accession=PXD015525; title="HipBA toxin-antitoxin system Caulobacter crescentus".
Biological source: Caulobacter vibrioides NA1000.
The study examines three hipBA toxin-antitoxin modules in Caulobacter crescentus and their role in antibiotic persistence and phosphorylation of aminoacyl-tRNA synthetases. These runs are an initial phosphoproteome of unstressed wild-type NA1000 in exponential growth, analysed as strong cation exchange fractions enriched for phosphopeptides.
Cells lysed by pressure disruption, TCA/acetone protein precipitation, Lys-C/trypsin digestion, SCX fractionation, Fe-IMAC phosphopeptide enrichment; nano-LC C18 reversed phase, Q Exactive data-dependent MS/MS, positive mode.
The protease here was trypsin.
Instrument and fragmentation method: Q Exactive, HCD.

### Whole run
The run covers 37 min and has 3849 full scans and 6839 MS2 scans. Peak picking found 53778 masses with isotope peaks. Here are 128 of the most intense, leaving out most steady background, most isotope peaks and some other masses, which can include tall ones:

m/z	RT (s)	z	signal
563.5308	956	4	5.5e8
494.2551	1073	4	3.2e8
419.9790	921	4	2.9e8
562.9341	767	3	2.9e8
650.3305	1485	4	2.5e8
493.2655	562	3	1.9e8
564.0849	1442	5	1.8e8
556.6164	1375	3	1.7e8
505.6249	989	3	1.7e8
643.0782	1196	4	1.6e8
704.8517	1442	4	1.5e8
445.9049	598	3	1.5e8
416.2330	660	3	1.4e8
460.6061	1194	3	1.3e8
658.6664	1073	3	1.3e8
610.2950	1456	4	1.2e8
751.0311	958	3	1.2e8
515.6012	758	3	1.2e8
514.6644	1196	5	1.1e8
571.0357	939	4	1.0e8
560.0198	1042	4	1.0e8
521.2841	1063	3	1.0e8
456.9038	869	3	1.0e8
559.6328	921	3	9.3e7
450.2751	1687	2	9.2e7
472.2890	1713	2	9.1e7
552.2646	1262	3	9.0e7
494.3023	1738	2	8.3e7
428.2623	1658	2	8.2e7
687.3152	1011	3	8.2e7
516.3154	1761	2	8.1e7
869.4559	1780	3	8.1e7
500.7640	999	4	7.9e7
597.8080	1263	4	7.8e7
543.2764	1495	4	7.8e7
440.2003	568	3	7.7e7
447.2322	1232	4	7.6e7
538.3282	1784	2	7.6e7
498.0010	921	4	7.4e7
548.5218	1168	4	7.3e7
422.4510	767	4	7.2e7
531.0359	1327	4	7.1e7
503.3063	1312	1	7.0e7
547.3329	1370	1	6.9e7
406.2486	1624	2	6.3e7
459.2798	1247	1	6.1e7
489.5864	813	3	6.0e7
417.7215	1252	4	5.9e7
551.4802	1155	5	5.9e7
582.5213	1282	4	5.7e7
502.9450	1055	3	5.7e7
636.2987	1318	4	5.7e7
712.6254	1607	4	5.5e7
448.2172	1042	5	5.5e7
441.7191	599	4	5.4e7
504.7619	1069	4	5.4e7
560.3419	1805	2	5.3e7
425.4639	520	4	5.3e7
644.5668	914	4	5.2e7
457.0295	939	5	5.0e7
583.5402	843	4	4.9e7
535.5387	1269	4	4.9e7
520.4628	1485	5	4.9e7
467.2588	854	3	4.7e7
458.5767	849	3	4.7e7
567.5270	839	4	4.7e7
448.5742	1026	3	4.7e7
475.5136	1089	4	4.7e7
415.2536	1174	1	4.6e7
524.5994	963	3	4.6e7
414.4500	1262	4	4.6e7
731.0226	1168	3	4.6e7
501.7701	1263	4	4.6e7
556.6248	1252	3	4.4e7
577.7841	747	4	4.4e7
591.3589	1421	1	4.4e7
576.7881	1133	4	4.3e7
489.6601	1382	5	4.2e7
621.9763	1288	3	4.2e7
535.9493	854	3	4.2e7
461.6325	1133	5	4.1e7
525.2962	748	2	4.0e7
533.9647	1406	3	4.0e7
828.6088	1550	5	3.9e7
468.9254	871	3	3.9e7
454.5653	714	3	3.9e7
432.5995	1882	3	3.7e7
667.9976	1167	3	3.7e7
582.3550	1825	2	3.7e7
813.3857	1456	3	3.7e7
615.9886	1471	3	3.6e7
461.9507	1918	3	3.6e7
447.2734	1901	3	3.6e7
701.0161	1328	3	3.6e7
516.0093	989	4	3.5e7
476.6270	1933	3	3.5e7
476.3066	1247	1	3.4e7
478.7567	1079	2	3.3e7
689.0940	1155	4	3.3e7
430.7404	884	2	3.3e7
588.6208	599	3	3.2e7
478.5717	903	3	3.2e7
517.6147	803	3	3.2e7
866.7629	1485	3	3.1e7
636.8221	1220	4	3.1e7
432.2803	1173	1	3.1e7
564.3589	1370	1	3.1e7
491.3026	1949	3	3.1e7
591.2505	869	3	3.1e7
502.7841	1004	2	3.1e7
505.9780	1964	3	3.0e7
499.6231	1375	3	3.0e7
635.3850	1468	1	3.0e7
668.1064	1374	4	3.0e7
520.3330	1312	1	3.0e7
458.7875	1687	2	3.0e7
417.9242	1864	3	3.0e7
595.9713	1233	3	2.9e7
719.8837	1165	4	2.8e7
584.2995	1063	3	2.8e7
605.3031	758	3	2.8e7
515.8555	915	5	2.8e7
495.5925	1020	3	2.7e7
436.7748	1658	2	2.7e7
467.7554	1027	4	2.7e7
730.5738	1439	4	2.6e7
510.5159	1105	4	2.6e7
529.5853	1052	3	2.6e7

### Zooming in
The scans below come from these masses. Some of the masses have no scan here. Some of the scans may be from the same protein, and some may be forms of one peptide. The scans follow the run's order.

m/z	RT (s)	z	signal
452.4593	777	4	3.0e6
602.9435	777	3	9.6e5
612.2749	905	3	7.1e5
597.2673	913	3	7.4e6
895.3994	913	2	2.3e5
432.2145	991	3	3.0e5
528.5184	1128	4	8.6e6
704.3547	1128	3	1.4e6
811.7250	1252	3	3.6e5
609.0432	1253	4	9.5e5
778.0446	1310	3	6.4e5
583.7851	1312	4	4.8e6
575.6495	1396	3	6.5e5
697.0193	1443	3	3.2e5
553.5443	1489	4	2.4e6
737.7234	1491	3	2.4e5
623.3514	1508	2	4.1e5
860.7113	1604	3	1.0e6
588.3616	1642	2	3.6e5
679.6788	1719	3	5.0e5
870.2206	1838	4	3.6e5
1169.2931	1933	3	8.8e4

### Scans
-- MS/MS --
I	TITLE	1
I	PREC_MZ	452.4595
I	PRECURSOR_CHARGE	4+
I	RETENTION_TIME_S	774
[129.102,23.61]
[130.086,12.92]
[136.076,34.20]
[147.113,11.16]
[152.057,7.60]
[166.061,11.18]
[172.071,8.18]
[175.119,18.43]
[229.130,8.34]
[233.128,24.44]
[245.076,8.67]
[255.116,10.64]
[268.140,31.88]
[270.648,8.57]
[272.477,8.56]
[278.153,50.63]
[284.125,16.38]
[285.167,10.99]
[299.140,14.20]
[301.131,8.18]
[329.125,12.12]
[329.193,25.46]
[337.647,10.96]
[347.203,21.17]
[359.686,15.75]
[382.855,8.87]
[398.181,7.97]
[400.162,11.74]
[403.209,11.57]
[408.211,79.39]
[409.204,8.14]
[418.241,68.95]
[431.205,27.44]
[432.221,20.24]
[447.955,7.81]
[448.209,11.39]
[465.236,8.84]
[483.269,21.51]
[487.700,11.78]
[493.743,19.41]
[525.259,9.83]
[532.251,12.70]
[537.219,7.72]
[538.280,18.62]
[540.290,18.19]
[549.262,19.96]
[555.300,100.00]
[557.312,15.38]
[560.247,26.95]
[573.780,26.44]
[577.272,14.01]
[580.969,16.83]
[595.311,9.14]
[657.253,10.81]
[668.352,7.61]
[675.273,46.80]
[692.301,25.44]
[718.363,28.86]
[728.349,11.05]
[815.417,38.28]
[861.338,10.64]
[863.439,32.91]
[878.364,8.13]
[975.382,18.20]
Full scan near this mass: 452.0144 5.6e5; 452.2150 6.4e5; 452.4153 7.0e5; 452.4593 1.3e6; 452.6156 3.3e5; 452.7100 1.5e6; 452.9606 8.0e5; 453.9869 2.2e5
Identified fragments:
| m/z | ion |
|---|---|
| 175.12 | y(1) |
| 347.20 | y(3) |
| 418.24 | y(4) |
| 555.30 | y(5) |
| 278.15 | y(5)++ |
| 718.36 | y(6) |
| 359.69 | y(6)++ |
| 815.42 | y(7) |
| 408.21 | y(7)++ |
| 272.48 | y(7)+++ |
| 465.24 | y(8)++ |
| 493.74 | y(9)++ |
| 285.17 | b(2) |
| 577.27 | b(4) |
| 692.30 | b(5) |
| 878.36 | b(7) |
| 229.13 | y(2)-NH3 |
| 329.19 | y(3)-H2O |
| 549.26 | y(10)-H2O++ |
| 268.14 | b(2)-NH3 |
| 431.21 | b(3)-NH3 |
| 675.27 | b(5)-NH3 |
| 337.65 | b(5)-H2O++ |
| 861.34 | b(7)-NH3 |
| 975.38 | b(8)-NH3 |
| 487.70 | b(8)-H2O++ |
| 447.96 | prec-H2O++++ |
| 172.07 | int GN |
| 245.08 | int ED |
| 301.13 | int YH |
| 398.18 | int PYH |
| 136.08 | imm Y |
| 448.21 | prec-H2O++++ isotope |
Best hit: QRYEDEGNPYHATAR
Reliability: 99%
Source protein: Methylcrotonyl-CoA carboxylase carboxyl transferase subunit (CCNA_02252, A0A0H3CBL1)

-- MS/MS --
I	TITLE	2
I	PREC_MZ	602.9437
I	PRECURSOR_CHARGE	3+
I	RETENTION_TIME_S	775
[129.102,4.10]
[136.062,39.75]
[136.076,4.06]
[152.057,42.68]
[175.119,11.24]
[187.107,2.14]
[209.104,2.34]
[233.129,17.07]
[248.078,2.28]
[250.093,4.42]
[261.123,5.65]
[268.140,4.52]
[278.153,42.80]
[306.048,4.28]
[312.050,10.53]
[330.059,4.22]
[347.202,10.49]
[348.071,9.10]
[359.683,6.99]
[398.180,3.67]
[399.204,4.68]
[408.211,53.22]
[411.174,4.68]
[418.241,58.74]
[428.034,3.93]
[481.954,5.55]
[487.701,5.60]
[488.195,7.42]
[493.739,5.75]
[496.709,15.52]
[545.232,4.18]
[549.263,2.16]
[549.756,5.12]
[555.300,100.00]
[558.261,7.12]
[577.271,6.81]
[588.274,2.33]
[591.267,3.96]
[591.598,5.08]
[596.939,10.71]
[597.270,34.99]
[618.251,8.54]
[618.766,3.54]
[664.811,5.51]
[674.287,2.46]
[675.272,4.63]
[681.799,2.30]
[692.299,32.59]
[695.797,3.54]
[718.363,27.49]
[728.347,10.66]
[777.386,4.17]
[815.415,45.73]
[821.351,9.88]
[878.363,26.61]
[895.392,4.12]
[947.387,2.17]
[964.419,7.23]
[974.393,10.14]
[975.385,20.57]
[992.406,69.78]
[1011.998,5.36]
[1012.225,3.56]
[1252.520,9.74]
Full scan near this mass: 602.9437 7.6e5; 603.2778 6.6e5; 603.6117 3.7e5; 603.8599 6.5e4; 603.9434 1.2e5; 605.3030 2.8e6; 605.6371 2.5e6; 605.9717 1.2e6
The same neutral mass as scan 1, in a different charge state and at about the same time. The peaks in common include that scan's y(4), y(5), y(5)++, y(6), y(6)++, y(7), y(7)++ and y(9)++.
Identified fragments:
| m/z | ion |
|---|---|
| 175.12 | y(1) |
| 347.20 | y(3) |
| 418.24 | y(4) |
| 555.30 | y(5) |
| 278.15 | y(5)++ |
| 718.36 | y(6) |
| 359.68 | y(6)++ |
| 815.42 | y(7) |
| 408.21 | y(7)++ |
| 493.74 | y(9)++ |
| 558.26 | y(10)++ |
| 577.27 | b(4) |
| 692.30 | b(5) |
| 411.17 | b(6)++ |
| 878.36 | b(7) |
| 992.41 | b(8) |
| 496.71 | b(8)++ |
| 545.23 | b(9)++ |
| 1252.52 | b(10) |
| 399.20 | y(7)-H2O++ |
| 549.26 | y(10)-H2O++ |
| 549.76 | y(10)-NH3++ |
| 268.14 | b(2)-NH3 |
| 674.29 | b(5)-H2O |
| 675.27 | b(5)-NH3 |
| 974.39 | b(8)-H2O |
| 975.39 | b(8)-NH3 |
| 487.70 | b(8)-H2O++ |
| 488.20 | b(8)-NH3++ |
| 618.25 | b(10)-NH3++ |
| 596.94 | prec-H2O+++ |
| 597.27 | prec-NH3+++ |
| 209.10 | int HA |
| 233.13 | int PY-CO |
| 261.12 | int PY |
| 398.18 | int PYH |
| 136.08 | imm Y |
Best hit: QRYEDEGNPYHATAR
Reliability: 99%
Source protein: Methylcrotonyl-CoA carboxylase carboxyl transferase subunit (CCNA_02252, A0A0H3CBL1)

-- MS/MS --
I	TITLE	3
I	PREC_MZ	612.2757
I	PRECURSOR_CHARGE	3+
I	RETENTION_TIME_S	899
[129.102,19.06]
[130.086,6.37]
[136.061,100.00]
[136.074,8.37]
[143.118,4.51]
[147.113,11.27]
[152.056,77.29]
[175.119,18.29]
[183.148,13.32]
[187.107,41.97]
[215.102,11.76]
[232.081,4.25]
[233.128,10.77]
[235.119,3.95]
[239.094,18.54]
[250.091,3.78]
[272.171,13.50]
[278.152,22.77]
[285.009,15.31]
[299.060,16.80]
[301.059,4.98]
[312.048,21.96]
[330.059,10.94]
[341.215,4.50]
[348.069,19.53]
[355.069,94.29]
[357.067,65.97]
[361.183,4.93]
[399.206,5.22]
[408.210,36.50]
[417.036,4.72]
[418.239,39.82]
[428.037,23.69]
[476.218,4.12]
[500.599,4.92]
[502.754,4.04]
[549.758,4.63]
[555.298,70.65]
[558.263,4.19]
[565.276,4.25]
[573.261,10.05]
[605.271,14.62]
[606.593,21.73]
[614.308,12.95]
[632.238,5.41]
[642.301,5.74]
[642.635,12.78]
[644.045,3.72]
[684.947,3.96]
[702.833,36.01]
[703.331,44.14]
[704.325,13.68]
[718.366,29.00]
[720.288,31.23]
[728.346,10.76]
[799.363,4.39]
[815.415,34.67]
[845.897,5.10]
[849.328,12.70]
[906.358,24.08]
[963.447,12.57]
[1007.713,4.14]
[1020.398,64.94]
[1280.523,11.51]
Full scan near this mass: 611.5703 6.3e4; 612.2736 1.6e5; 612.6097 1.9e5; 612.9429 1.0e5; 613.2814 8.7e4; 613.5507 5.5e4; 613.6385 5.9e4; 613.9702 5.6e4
Compared with scan 2, the neutral mass is about 28.00 Da heavier. The peaks in common include scan 2's y(1), y(4), y(5), y(5)++, y(6), y(7), y(7)++ and y(10)++. Shifted by that mass: that scan's b(4) to 605.27, b(5) to 720.29, b(7) to 906.36, b(8) to 1020.40, b(10) to 1280.52.
Identified fragments:
| m/z | ion |
|---|---|
| 175.12 | y(1) |
| 418.24 | y(4) |
| 555.30 | y(5) |
| 278.15 | y(5)++ |
| 718.37 | y(6) |
| 815.42 | y(7) |
| 408.21 | y(7)++ |
| 558.26 | y(10)++ |
| 476.22 | b(3) |
| 605.27 | b(4) |
| 720.29 | b(5) |
| 849.33 | b(6) |
| 906.36 | b(7) |
| 1020.40 | b(8) |
| 1280.52 | b(10) |
| 399.21 | y(7)-H2O++ |
| 549.76 | y(10)-NH3++ |
| 632.24 | b(10)-NH3++ |
| 606.59 | prec-NH3+++ |
| 136.07 | imm Y |
Best hit: [Formyl]-QRYEDEGNPYHATAR
Reliability: 85%
Close rivals: something unlisted (confidence 15%)
Source protein: Methylcrotonyl-CoA carboxylase carboxyl transferase subunit (CCNA_02252, A0A0H3CBL1)

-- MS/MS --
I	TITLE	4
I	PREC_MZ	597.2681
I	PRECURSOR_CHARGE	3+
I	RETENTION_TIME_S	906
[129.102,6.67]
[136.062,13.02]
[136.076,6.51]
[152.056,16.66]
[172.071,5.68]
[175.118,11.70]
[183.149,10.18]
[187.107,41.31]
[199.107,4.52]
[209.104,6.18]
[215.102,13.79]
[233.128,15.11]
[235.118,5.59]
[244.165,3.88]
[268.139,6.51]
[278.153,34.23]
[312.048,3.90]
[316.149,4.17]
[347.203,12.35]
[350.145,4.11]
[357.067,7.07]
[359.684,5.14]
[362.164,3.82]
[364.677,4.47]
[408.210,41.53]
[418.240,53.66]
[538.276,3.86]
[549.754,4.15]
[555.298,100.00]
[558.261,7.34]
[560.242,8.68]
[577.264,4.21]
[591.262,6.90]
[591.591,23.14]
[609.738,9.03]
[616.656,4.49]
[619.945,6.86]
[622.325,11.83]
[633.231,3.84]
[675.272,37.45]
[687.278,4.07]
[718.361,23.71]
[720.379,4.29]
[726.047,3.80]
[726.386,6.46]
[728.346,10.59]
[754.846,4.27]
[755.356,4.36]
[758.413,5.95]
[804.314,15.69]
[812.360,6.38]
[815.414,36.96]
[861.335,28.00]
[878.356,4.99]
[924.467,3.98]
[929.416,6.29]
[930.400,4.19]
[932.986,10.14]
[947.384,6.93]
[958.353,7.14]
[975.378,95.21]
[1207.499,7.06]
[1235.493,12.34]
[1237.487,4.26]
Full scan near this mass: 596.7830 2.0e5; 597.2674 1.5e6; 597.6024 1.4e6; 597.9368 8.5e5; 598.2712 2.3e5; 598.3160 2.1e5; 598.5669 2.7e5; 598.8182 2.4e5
Against scan 1, this peptide measures about 17.03 Da lighter. Shared peaks include scan 1's y(3), y(4), y(5), y(5)++, y(6), y(6)++, y(7) and y(7)++. Shifted by that mass: scan 1's b(2) to 268.14, b(4) to 560.24, b(5) to 675.27, b(7) to 861.34.
Identified fragments:
| m/z | ion |
|---|---|
| 175.12 | y(1) |
| 347.20 | y(3) |
| 418.24 | y(4) |
| 555.30 | y(5) |
| 278.15 | y(5)++ |
| 718.36 | y(6) |
| 359.68 | y(6)++ |
| 815.41 | y(7) |
| 408.21 | y(7)++ |
| 558.26 | y(10)++ |
| 268.14 | b(2) |
| 560.24 | b(4) |
| 675.27 | b(5) |
| 804.31 | b(6) |
| 861.34 | b(7) |
| 975.38 | b(8) |
| 1235.49 | b(10) |
| 538.28 | y(5)-NH3 |
| 549.75 | y(10)-NH3++ |
| 958.35 | b(8)-NH3 |
| 609.74 | b(10)-NH3++ |
| 947.38 | a(8) |
| 1207.50 | a(10) |
| 591.26 | prec-H2O+++ |
| 591.59 | prec-NH3+++ |
| 172.07 | int GN |
| 209.10 | int HA |
| 136.08 | imm Y |
Best hit: [Gln->pyro-Glu]-QRYEDEGNPYHATAR
Reliability: 99%
Source protein: Methylcrotonyl-CoA carboxylase carboxyl transferase subunit (CCNA_02252, A0A0H3CBL1)

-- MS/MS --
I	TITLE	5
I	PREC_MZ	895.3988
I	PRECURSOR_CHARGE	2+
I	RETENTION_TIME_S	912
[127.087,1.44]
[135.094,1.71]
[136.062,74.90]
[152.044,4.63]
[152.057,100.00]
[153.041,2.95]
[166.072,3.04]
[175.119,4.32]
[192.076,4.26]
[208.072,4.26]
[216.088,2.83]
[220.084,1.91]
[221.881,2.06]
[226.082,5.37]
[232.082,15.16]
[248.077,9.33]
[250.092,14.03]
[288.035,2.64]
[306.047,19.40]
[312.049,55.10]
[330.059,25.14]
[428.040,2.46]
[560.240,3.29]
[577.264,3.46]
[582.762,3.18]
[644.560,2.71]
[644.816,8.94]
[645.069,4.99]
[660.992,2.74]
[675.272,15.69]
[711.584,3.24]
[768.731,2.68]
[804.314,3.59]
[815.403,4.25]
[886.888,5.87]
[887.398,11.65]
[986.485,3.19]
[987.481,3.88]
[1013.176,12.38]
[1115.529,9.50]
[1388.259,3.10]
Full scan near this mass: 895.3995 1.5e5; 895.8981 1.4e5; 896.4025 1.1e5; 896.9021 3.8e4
Same neutral mass as scan 4, at another charge and at about the same time. Shared peaks include that scan's b(4), b(5), b(6), y(1) and y(7).
Identified fragments:
| m/z | ion |
|---|---|
| 175.12 | y(1) |
| 815.40 | y(7) |
| 986.49 | y(9) |
| 1115.53 | y(10) |
| 560.24 | b(4) |
| 675.27 | b(5) |
| 804.31 | b(6) |
| 886.89 | prec-NH3++ |
| 987.48 | y(9) isotope |
Best hit: [Gln->pyro-Glu]-QRYEDEGNPYHATAR
Reliability: 90%
Source protein: Methylcrotonyl-CoA carboxylase carboxyl transferase subunit (CCNA_02252, A0A0H3CBL1)

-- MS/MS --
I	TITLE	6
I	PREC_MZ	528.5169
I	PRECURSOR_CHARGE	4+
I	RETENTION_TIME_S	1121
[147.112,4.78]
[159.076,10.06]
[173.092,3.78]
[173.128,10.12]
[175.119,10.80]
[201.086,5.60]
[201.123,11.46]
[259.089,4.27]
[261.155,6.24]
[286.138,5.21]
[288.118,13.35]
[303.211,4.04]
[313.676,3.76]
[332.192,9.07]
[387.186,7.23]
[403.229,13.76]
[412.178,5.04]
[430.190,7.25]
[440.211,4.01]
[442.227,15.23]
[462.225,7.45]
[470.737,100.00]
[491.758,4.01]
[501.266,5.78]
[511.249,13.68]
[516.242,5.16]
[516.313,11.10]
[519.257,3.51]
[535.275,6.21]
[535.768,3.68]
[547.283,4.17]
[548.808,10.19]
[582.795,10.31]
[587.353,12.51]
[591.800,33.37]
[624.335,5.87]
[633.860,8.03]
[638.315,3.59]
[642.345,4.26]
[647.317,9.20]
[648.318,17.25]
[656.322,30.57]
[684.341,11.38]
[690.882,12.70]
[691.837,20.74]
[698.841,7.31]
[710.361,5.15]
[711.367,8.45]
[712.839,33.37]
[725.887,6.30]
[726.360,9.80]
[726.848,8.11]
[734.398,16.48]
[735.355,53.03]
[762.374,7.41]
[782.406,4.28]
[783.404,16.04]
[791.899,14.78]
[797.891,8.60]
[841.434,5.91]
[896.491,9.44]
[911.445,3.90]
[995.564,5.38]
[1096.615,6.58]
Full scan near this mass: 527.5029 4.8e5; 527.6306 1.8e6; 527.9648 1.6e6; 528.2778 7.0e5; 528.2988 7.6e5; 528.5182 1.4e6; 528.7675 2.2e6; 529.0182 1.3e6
Identified fragments:
| m/z | ion |
|---|---|
| 175.12 | y(1) |
| 313.68 | y(5)++ |
| 442.23 | y(8)++ |
| 470.74 | y(9)++ |
| 591.80 | y(11)++ |
| 656.32 | y(12)++ |
| 691.84 | y(13)++ |
| 735.36 | y(14)++ |
| 791.90 | y(15)++ |
| 841.43 | y(16)++ |
| 430.19 | b(5) |
| 642.35 | b(7) |
| 462.23 | y(9)-NH3++ |
| 582.80 | y(11)-H2O++ |
| 647.32 | y(12)-H2O++ |
| 726.85 | y(14)-NH3++ |
| 412.18 | b(5)-H2O |
| 511.25 | b(6)-H2O |
| 624.34 | b(7)-H2O |
| 711.37 | b(8)-H2O |
| 782.41 | b(9)-H2O |
| 911.45 | b(10)-H2O |
| 159.08 | int TG |
| 173.09 | int AT |
| 201.09 | int AE |
| 259.09 | int EE |
| 286.14 | int GEV |
| 288.12 | int TGE |
| 387.19 | int TGEV |
Best hit: AATGEVISAEELGGAETHGRR
Reliability: 99%
Source protein: Methylcrotonyl-CoA carboxylase carboxyl transferase subunit (CCNA_02252, A0A0H3CBL1)
Likely also present: LSNGLTVIVHEDRK [z=3] - y(1) 147.11, b(2) 201.12, y(2) 303.21, y(4) 547.28, y(5) 684.34, y(6) 783.40, y(7) 896.49, y(8) 995.56, y(9) 1096.62

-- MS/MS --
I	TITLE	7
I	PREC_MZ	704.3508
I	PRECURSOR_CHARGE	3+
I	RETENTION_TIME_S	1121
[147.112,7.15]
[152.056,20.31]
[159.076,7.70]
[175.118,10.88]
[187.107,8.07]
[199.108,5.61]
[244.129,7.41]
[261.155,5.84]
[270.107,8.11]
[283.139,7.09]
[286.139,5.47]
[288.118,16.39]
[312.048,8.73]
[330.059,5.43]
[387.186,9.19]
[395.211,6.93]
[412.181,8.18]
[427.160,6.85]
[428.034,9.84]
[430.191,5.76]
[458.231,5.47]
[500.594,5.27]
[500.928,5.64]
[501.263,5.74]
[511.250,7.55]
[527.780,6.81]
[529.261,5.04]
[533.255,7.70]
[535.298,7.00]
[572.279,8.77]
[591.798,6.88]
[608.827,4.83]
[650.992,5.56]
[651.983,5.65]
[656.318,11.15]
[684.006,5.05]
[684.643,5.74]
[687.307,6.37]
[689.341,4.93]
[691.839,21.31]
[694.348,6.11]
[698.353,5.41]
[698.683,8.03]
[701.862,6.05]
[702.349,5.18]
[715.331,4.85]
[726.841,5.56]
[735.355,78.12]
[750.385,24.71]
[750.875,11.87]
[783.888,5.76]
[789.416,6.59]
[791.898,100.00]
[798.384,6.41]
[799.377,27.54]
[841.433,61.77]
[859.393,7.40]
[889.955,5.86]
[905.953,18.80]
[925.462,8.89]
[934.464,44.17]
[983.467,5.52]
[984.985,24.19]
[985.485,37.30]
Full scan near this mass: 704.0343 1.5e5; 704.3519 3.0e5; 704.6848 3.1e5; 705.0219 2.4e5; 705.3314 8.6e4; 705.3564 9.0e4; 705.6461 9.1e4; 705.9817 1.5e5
The same neutral mass as scan 6, in a different charge state and at about the same time. The peaks in common include that scan's b(5), y(1), y(11)++, y(12)++, y(13)++, y(14)++, y(15)++ and y(16)++.
Identified fragments:
| m/z | ion |
|---|---|
| 175.12 | y(1) |
| 591.80 | y(11)++ |
| 656.32 | y(12)++ |
| 691.84 | y(13)++ |
| 735.36 | y(14)++ |
| 791.90 | y(15)++ |
| 841.43 | y(16)++ |
| 905.95 | y(17)++ |
| 934.46 | y(18)++ |
| 984.99 | y(19)++ |
| 244.13 | b(3) |
| 430.19 | b(5) |
| 529.26 | b(6) |
| 726.84 | y(14)-NH3++ |
| 925.46 | y(18)-H2O++ |
| 283.14 | b(4)-H2O |
| 412.18 | b(5)-H2O |
| 511.25 | b(6)-H2O |
| 501.26 | a(6) |
| 698.35 | prec-H2O+++ |
| 159.08 | int TG |
| 270.11 | int TGE-H2O |
| 286.14 | int GEV |
| 288.12 | int TGE |
| 387.19 | int TGEV |
| 698.68 | prec-H2O+++ isotope |
| 985.49 | y(19)++ isotope |
Best hit: AATGEVISAEELGGAETHGRR
Reliability: 90%
Source protein: Methylcrotonyl-CoA carboxylase carboxyl transferase subunit (CCNA_02252, A0A0H3CBL1)

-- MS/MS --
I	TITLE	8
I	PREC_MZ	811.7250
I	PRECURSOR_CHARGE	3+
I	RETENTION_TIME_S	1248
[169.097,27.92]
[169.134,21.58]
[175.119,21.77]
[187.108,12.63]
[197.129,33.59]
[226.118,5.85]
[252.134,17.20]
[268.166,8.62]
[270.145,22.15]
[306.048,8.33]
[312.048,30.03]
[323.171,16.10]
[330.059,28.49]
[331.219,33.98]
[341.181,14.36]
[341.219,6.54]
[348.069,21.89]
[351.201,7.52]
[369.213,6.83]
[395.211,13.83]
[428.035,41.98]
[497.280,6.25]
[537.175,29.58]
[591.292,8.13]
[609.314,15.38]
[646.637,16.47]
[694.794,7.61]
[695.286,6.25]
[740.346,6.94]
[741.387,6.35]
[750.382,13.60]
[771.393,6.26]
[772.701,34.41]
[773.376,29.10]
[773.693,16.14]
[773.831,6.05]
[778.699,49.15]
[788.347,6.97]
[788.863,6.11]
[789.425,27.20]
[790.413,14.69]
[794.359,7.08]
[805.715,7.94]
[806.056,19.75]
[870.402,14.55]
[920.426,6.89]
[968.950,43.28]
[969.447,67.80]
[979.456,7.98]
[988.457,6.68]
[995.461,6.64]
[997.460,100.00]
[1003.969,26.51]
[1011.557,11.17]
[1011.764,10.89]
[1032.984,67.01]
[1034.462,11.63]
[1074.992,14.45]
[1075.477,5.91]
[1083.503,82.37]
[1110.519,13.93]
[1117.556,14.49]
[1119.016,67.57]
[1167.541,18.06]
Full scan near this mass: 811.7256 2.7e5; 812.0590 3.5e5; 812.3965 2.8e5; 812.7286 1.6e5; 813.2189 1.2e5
Identified fragments:
| m/z | ion |
|---|---|
| 175.12 | y(1) |
| 331.22 | y(2) |
| 609.31 | y(4) |
| 920.43 | y(15)++ |
| 968.95 | y(16)++ |
| 997.46 | y(17)++ |
| 1032.98 | y(18)++ |
| 1083.50 | y(19)++ |
| 1119.02 | y(20)++ |
| 1167.54 | y(21)++ |
| 778.70 | y(21)+++ |
| 197.13 | b(2) |
| 268.17 | b(3) |
| 369.21 | b(4) |
| 591.29 | y(4)-H2O |
| 988.46 | y(17)-H2O++ |
| 1074.99 | y(19)-NH3++ |
| 1110.52 | y(20)-NH3++ |
| 351.20 | b(4)-H2O |
| 169.13 | a(2) |
| 341.22 | a(4) |
| 805.72 | prec-H2O+++ |
| 806.06 | prec-NH3+++ |
| 169.10 | int PA |
| 187.11 | int VS |
| 226.12 | int AGP |
| 252.13 | int PAT-H2O |
| 270.15 | int PAT |
| 341.18 | int PATA |
| 969.45 | y(16)++ isotope |
Best hit: VPATAGPTYVSTHGSPWDYDRR
Reliability: 90%
Source protein: Alkaline phosphatase (CCNA_02545, A0A0H3CCE1)

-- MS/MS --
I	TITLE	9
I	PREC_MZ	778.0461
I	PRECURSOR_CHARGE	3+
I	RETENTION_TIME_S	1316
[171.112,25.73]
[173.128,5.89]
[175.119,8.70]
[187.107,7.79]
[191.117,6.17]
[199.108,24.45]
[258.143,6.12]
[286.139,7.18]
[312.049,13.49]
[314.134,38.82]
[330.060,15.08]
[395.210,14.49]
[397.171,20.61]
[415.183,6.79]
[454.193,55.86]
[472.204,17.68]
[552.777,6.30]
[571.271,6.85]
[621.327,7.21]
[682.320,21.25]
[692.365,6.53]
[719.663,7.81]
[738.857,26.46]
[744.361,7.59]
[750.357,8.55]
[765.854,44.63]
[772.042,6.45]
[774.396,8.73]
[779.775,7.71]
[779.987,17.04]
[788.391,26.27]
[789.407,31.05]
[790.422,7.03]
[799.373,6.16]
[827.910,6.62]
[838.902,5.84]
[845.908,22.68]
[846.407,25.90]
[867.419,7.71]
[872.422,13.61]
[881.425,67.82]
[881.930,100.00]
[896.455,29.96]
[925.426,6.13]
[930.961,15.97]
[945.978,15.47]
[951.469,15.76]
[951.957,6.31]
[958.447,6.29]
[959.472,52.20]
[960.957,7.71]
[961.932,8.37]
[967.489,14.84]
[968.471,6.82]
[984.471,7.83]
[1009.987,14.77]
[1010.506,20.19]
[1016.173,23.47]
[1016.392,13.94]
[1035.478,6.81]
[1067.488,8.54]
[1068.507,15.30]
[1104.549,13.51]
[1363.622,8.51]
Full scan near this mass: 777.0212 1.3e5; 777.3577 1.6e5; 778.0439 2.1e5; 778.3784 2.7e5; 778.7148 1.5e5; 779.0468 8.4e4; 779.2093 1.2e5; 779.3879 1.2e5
Identified fragments:
| m/z | ion |
|---|---|
| 896.46 | y(7) |
| 967.49 | y(8) |
| 1104.55 | y(9) |
| 552.78 | y(9)++ |
| 1363.62 | y(12) |
| 682.32 | y(12)++ |
| 738.86 | y(13)++ |
| 788.39 | y(14)++ |
| 845.91 | y(15)++ |
| 881.43 | y(16)++ |
| 930.96 | y(17)++ |
| 959.47 | y(18)++ |
| 1009.99 | y(19)++ |
| 199.11 | b(2) |
| 314.13 | b(3) |
| 415.18 | b(4) |
| 472.20 | b(5) |
| 571.27 | b(6) |
| 258.14 | y(2)-H2O |
| 872.42 | y(16)-H2O++ |
| 397.17 | b(4)-H2O |
| 454.19 | b(5)-H2O |
| 951.47 | b(10)-H2O |
| 171.11 | a(2) |
| 286.14 | a(3) |
| 772.04 | prec-H2O+++ |
| 846.41 | y(15)++ isotope |
| 881.93 | y(16)++ isotope |
Best hit: [Formyl]-GIDTGVADVIGSDHAPHTREEK
Reliability: 85%
Close rivals: something unlisted (confidence 15%)
Source protein: Dihydroorotase (CCNA_00392, A0A0H3C5S1)

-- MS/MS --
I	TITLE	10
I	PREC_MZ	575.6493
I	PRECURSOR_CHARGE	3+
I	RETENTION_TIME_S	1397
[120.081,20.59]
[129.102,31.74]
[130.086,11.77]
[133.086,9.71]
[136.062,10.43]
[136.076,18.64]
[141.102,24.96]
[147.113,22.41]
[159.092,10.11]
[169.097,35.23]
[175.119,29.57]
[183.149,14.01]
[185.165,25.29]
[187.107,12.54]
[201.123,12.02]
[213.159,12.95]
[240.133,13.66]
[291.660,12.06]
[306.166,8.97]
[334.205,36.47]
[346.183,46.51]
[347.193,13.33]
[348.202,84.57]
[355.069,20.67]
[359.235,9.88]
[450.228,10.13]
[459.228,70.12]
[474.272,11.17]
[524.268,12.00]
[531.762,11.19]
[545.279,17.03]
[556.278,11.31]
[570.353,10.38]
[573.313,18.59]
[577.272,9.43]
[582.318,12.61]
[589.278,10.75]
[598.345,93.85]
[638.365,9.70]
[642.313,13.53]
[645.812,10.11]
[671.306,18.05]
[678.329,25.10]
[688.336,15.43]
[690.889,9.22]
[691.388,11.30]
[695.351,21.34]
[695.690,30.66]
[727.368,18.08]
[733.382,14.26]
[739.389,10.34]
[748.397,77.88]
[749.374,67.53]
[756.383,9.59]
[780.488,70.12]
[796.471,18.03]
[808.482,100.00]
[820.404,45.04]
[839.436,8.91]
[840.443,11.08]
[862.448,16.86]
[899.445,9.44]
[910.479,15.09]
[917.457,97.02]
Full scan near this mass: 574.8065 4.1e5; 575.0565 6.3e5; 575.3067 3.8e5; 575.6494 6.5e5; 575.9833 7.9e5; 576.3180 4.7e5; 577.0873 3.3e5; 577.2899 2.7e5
Identified fragments:
| m/z | ion |
|---|---|
| 147.11 | y(1) |
| 347.19 | y(3) |
| 678.33 | y(6) |
| 749.37 | y(7) |
| 820.40 | y(8) |
| 917.46 | y(9) |
| 459.23 | y(9)++ |
| 598.35 | b(5) |
| 348.20 | b(6)++ |
| 808.48 | b(7) |
| 129.10 | y(1)-H2O |
| 130.09 | y(1)-NH3 |
| 899.45 | y(9)-H2O |
| 450.23 | y(9)-H2O++ |
| 570.35 | a(5) |
| 780.49 | a(7) |
| 141.10 | int PA-CO |
| 169.10 | int PA |
| 240.13 | int PAA |
| 159.09 | imm W |
Best hit: WRAALPIPAATTEAEK
Reliability: 99%
Source protein: Alkaline phosphatase (CCNA_02545, A0A0H3CCE1)

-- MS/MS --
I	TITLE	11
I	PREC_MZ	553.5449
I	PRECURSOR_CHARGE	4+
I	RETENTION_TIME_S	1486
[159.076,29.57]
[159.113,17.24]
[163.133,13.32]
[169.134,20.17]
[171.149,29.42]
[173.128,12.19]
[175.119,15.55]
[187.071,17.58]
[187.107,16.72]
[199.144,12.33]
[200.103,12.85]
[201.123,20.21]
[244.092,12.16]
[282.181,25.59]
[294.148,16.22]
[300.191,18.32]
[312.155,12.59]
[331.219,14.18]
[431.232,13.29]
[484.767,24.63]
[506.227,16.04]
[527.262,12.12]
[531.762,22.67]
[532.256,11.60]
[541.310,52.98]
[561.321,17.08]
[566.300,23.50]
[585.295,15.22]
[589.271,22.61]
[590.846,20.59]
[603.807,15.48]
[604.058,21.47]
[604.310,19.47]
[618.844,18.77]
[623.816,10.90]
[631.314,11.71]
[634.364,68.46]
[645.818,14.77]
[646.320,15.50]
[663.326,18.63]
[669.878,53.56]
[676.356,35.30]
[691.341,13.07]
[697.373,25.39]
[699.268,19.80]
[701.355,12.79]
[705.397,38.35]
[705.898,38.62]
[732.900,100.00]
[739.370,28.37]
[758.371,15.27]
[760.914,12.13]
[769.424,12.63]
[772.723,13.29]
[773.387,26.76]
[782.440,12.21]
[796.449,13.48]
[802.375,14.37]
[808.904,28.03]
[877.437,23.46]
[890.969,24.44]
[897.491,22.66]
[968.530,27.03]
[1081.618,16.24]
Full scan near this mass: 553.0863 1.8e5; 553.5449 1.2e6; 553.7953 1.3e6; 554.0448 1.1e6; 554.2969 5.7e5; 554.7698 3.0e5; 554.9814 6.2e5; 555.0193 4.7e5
Identified fragments:
| m/z | ion |
|---|---|
| 697.37 | y(6) |
| 796.45 | y(7) |
| 897.49 | y(8) |
| 968.53 | y(9) |
| 484.77 | y(9)++ |
| 1081.62 | y(10) |
| 541.31 | y(10)++ |
| 590.85 | y(11)++ |
| 634.36 | y(12)++ |
| 669.88 | y(13)++ |
| 705.40 | y(14)++ |
| 769.42 | y(15)++ |
| 890.97 | y(18)++ |
| 201.12 | b(2) |
| 300.19 | b(3) |
| 431.23 | b(4) |
| 802.38 | b(8) |
| 760.91 | y(15)-NH3++ |
| 282.18 | b(3)-H2O |
| 527.26 | b(6)-H2O |
| 173.13 | a(2) |
| 244.09 | int GGE |
| 705.90 | y(14)++ isotope |
Best hit: ISVMGGEQAASVLATVHRDAAK
Reliability: 99%
Source protein: Methylcrotonyl-CoA carboxylase carboxyl transferase subunit (CCNA_02252, A0A0H3CBL1)

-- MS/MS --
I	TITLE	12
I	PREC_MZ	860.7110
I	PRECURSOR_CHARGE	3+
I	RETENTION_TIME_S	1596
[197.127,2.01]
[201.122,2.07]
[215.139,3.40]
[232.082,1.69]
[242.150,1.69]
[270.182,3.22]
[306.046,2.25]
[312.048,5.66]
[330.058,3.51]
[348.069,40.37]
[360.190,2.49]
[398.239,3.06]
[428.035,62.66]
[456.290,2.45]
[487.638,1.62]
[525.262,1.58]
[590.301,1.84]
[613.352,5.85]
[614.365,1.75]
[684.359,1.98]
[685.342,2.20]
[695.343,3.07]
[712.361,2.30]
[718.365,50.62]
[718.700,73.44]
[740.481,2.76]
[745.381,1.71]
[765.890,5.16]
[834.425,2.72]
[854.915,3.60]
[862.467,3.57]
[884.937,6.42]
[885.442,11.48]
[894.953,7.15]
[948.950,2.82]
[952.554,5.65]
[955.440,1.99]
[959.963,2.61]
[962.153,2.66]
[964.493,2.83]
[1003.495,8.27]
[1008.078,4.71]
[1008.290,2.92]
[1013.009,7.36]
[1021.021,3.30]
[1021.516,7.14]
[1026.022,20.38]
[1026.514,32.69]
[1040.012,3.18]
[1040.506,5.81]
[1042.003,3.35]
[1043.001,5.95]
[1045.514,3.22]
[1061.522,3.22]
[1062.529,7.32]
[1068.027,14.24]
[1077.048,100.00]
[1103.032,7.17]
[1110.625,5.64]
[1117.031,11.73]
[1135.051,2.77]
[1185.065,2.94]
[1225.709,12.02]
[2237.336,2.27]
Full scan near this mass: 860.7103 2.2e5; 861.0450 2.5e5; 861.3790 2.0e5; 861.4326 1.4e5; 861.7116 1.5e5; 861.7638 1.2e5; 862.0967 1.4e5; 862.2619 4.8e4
Identified fragments: no assignments
Best hit: no confident match

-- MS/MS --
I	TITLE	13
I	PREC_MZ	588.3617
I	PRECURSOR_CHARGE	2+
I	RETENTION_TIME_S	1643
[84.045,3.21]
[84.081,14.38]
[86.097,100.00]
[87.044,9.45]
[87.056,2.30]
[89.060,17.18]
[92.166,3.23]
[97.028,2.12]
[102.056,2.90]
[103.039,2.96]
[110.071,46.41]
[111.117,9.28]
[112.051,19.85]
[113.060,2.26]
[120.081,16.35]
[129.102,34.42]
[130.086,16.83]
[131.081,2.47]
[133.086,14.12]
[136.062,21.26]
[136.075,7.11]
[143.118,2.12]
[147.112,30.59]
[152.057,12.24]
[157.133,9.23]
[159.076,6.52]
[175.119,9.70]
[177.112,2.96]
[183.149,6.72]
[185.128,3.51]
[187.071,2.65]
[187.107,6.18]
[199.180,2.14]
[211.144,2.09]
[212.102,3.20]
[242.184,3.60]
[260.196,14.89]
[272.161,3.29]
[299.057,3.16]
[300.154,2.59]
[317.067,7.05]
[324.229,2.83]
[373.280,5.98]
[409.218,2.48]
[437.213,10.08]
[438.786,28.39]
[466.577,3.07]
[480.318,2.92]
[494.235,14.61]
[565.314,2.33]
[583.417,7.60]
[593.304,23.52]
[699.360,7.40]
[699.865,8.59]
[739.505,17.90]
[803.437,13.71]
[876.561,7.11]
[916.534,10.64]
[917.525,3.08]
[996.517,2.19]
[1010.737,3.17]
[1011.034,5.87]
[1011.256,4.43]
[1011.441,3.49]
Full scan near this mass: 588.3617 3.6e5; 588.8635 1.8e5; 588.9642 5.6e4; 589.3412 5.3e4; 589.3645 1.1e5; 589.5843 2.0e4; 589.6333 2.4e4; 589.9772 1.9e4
Identified fragments: no assignments
Best hit: unidentified

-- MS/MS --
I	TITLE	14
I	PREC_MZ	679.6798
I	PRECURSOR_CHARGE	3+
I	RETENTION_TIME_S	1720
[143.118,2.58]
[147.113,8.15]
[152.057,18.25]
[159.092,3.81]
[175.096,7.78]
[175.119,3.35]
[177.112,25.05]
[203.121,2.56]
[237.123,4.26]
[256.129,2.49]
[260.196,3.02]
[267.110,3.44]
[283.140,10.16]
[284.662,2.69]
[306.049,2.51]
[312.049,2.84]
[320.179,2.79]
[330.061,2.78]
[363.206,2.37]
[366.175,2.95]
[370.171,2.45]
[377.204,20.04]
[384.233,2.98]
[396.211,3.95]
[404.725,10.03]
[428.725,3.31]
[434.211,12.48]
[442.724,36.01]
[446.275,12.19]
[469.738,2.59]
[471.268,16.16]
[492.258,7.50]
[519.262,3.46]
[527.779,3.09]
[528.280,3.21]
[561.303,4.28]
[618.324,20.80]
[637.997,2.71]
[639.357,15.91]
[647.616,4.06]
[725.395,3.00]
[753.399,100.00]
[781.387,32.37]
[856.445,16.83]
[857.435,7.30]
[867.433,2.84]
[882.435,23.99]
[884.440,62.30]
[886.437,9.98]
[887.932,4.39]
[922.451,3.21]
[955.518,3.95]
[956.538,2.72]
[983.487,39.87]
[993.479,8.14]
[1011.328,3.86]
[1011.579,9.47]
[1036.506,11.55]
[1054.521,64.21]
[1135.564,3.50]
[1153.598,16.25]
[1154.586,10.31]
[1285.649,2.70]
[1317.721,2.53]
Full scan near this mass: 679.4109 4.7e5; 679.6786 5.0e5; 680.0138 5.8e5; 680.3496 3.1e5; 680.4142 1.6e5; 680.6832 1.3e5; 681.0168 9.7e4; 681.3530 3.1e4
Identified fragments:
| m/z | ion |
|---|---|
| 147.11 | y(1) |
| 260.20 | y(2) |
| 446.28 | y(3) |
| 561.30 | y(4) |
| 618.32 | y(5) |
| 781.39 | y(6) |
| 882.44 | y(7) |
| 983.49 | y(8) |
| 1054.52 | y(9) |
| 1153.60 | y(10) |
| 384.23 | b(4) |
| 471.27 | b(5) |
| 284.66 | b(6)++ |
| 639.36 | b(7) |
| 320.18 | b(7)++ |
| 753.40 | b(8) |
| 377.20 | b(8)++ |
| 884.44 | b(9) |
| 442.72 | b(9)++ |
| 492.26 | b(10)++ |
| 527.78 | b(11)++ |
| 1036.51 | y(9)-H2O |
| 434.21 | b(9)-NH3++ |
| 519.26 | b(11)-NH3++ |
| 856.45 | a(9) |
| 256.13 | int SPA |
| 283.14 | int PAN |
| 370.17 | int SPAN |
| 159.09 | imm W |
| 528.28 | b(11)++ isotope |
Best hit: GRAVSPANMVATTYGDWLK
Reliability: 99%
Source protein: Alkaline phosphatase (CCNA_02545, A0A0H3CCE1)

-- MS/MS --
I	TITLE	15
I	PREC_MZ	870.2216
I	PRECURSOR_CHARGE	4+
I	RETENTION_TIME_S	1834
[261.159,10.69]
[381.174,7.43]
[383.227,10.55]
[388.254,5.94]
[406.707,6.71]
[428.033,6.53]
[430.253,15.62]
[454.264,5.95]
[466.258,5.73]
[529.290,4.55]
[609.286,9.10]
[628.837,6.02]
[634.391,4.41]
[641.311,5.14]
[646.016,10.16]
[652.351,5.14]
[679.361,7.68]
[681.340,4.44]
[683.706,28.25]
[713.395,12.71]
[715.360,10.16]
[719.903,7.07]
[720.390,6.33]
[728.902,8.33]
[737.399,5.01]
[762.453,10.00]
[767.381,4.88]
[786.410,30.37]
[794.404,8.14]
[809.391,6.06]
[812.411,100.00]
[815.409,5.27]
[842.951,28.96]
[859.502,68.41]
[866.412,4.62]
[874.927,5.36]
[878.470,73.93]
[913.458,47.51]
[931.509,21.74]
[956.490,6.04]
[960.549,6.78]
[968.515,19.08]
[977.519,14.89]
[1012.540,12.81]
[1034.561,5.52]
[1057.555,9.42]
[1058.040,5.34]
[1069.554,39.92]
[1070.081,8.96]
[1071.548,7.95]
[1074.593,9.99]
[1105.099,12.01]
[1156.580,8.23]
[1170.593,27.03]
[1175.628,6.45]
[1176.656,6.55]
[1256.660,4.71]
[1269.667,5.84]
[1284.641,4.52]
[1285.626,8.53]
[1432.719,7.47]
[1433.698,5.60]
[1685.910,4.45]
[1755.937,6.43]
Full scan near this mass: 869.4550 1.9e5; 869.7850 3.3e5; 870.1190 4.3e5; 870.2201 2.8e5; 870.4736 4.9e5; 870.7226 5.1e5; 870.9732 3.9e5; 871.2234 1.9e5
Identified fragments:
| m/z | ion |
|---|---|
| 715.36 | y(7) |
| 812.41 | y(8) |
| 406.71 | y(8)++ |
| 913.46 | y(9) |
| 1012.54 | y(10) |
| 1069.55 | y(11) |
| 1170.59 | y(12) |
| 1269.67 | y(13) |
| 931.51 | b(9) |
| 466.26 | b(9)++ |
| 1256.66 | b(12) |
| 628.84 | b(12)++ |
| 679.36 | b(13)++ |
| 728.90 | b(14)++ |
| 786.41 | b(15)++ |
| 842.95 | b(16)++ |
| 1755.94 | b(17) |
| 878.47 | b(17)++ |
| 977.52 | b(19)++ |
| 713.40 | b(21)+++ |
| 1105.10 | b(22)++ |
| 794.40 | y(8)-H2O |
| 719.90 | b(14)-H2O++ |
| 720.39 | b(14)-NH3++ |
| 968.52 | b(19)-H2O++ |
| 381.17 | int PPAD |
| 383.23 | int IAPT |
| 454.26 | int PTIAA |
| 609.29 | int PPADID |
| 641.31 | int PLDTVD |
Best hit: GAAPHERVLPLDTVDIAPTIAAVTGVTPPADIDGK
Reliability: 90%
Source protein: Alkaline phosphatase (CCNA_02545, A0A0H3CCE1)
Likely also present: FLSQPFHVAEQFTNTPGAFVQLK [z=3] - b(2) 261.16, y(3) 388.25, y(5) 634.39, y(7) 762.45, y(8) 859.50, b(8) 956.49, y(9) 960.55, y(10) 1074.59, b(10) 1156.58, b(11) 1284.64

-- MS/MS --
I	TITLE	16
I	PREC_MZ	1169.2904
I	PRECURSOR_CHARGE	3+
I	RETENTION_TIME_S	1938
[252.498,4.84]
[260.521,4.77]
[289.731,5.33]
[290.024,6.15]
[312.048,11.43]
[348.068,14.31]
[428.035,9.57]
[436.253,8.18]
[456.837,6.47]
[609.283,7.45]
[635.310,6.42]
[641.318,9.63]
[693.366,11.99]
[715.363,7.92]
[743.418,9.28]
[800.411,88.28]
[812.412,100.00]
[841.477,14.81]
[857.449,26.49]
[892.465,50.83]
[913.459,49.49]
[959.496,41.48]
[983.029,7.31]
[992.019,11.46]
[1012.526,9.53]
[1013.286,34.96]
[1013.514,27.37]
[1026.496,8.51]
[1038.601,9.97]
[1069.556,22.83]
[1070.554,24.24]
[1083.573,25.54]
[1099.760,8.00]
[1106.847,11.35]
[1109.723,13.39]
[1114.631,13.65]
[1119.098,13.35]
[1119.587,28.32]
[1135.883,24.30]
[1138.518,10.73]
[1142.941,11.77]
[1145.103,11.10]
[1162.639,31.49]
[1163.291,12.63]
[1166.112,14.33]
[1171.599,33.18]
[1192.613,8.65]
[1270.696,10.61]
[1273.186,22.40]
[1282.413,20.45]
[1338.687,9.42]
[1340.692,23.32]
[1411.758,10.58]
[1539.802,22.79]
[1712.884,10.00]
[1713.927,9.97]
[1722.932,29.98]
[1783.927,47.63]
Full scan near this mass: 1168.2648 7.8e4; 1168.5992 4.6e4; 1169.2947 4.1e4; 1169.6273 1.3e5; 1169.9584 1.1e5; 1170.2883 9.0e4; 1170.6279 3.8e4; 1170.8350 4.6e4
Identified fragments: no assignments
Best hit: unknown

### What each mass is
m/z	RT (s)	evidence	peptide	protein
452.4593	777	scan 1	QRYEDEGNPYHATAR	Methylcrotonyl-CoA carboxylase carboxyl transferase subunit (A0A0H3CBL1)
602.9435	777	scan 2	QRYEDEGNPYHATAR	Methylcrotonyl-CoA carboxylase carboxyl transferase subunit (A0A0H3CBL1)
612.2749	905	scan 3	[Formyl]-QRYEDEGNPYHATAR	Methylcrotonyl-CoA carboxylase carboxyl transferase subunit (A0A0H3CBL1)
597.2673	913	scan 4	[Gln->pyro-Glu]-QRYEDEGNPYHATAR	Methylcrotonyl-CoA carboxylase carboxyl transferase subunit (A0A0H3CBL1)
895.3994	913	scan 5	[Gln->pyro-Glu]-QRYEDEGNPYHATAR	Methylcrotonyl-CoA carboxylase carboxyl transferase subunit (A0A0H3CBL1)
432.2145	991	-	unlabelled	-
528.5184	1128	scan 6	AATGEVISAEELGGAETHGRR	Methylcrotonyl-CoA carboxylase carboxyl transferase subunit (A0A0H3CBL1)
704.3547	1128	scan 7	AATGEVISAEELGGAETHGRR	Methylcrotonyl-CoA carboxylase carboxyl transferase subunit (A0A0H3CBL1)
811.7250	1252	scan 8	VPATAGPTYVSTHGSPWDYDRR	Alkaline phosphatase (A0A0H3CCE1)
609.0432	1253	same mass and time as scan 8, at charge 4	VPATAGPTYVSTHGSPWDYDRR	Alkaline phosphatase (A0A0H3CCE1)
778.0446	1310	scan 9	[Formyl]-GIDTGVADVIGSDHAPHTREEK	Dihydroorotase (A0A0H3C5S1)
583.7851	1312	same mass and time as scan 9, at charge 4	[Formyl]-GIDTGVADVIGSDHAPHTREEK	Dihydroorotase (A0A0H3C5S1)
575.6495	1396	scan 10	WRAALPIPAATTEAEK	Alkaline phosphatase (A0A0H3CCE1)
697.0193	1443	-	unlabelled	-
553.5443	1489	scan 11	ISVMGGEQAASVLATVHRDAAK	Methylcrotonyl-CoA carboxylase carboxyl transferase subunit (A0A0H3CBL1)
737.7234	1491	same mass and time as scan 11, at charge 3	ISVMGGEQAASVLATVHRDAAK	Methylcrotonyl-CoA carboxylase carboxyl transferase subunit (A0A0H3CBL1)
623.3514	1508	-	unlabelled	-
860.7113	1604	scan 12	unlabelled	-
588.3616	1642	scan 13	unlabelled	-
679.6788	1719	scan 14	GRAVSPANMVATTYGDWLK	Alkaline phosphatase (A0A0H3CCE1)
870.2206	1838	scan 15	GAAPHERVLPLDTVDIAPTIAAVTGVTPPADIDGK	Alkaline phosphatase (A0A0H3CCE1)
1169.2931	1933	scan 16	unlabelled	-

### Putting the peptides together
- Scans 1, 2, 3, 4, 5, 6, 7 and 11: 3 peptides of Methylcrotonyl-CoA carboxylase carboxyl transferase subunit (CCNA_02252, A0A0H3CBL1). These scans cover residues 221-241, 442-463 and 478-492 of its 530 residues.
- Scans 8, 10, 14 and 15: 4 peptides of Alkaline phosphatase (CCNA_02545, A0A0H3CCE1). These scans cover residues 119-137, 243-258, 483-504 and 513-547 of its 557 residues.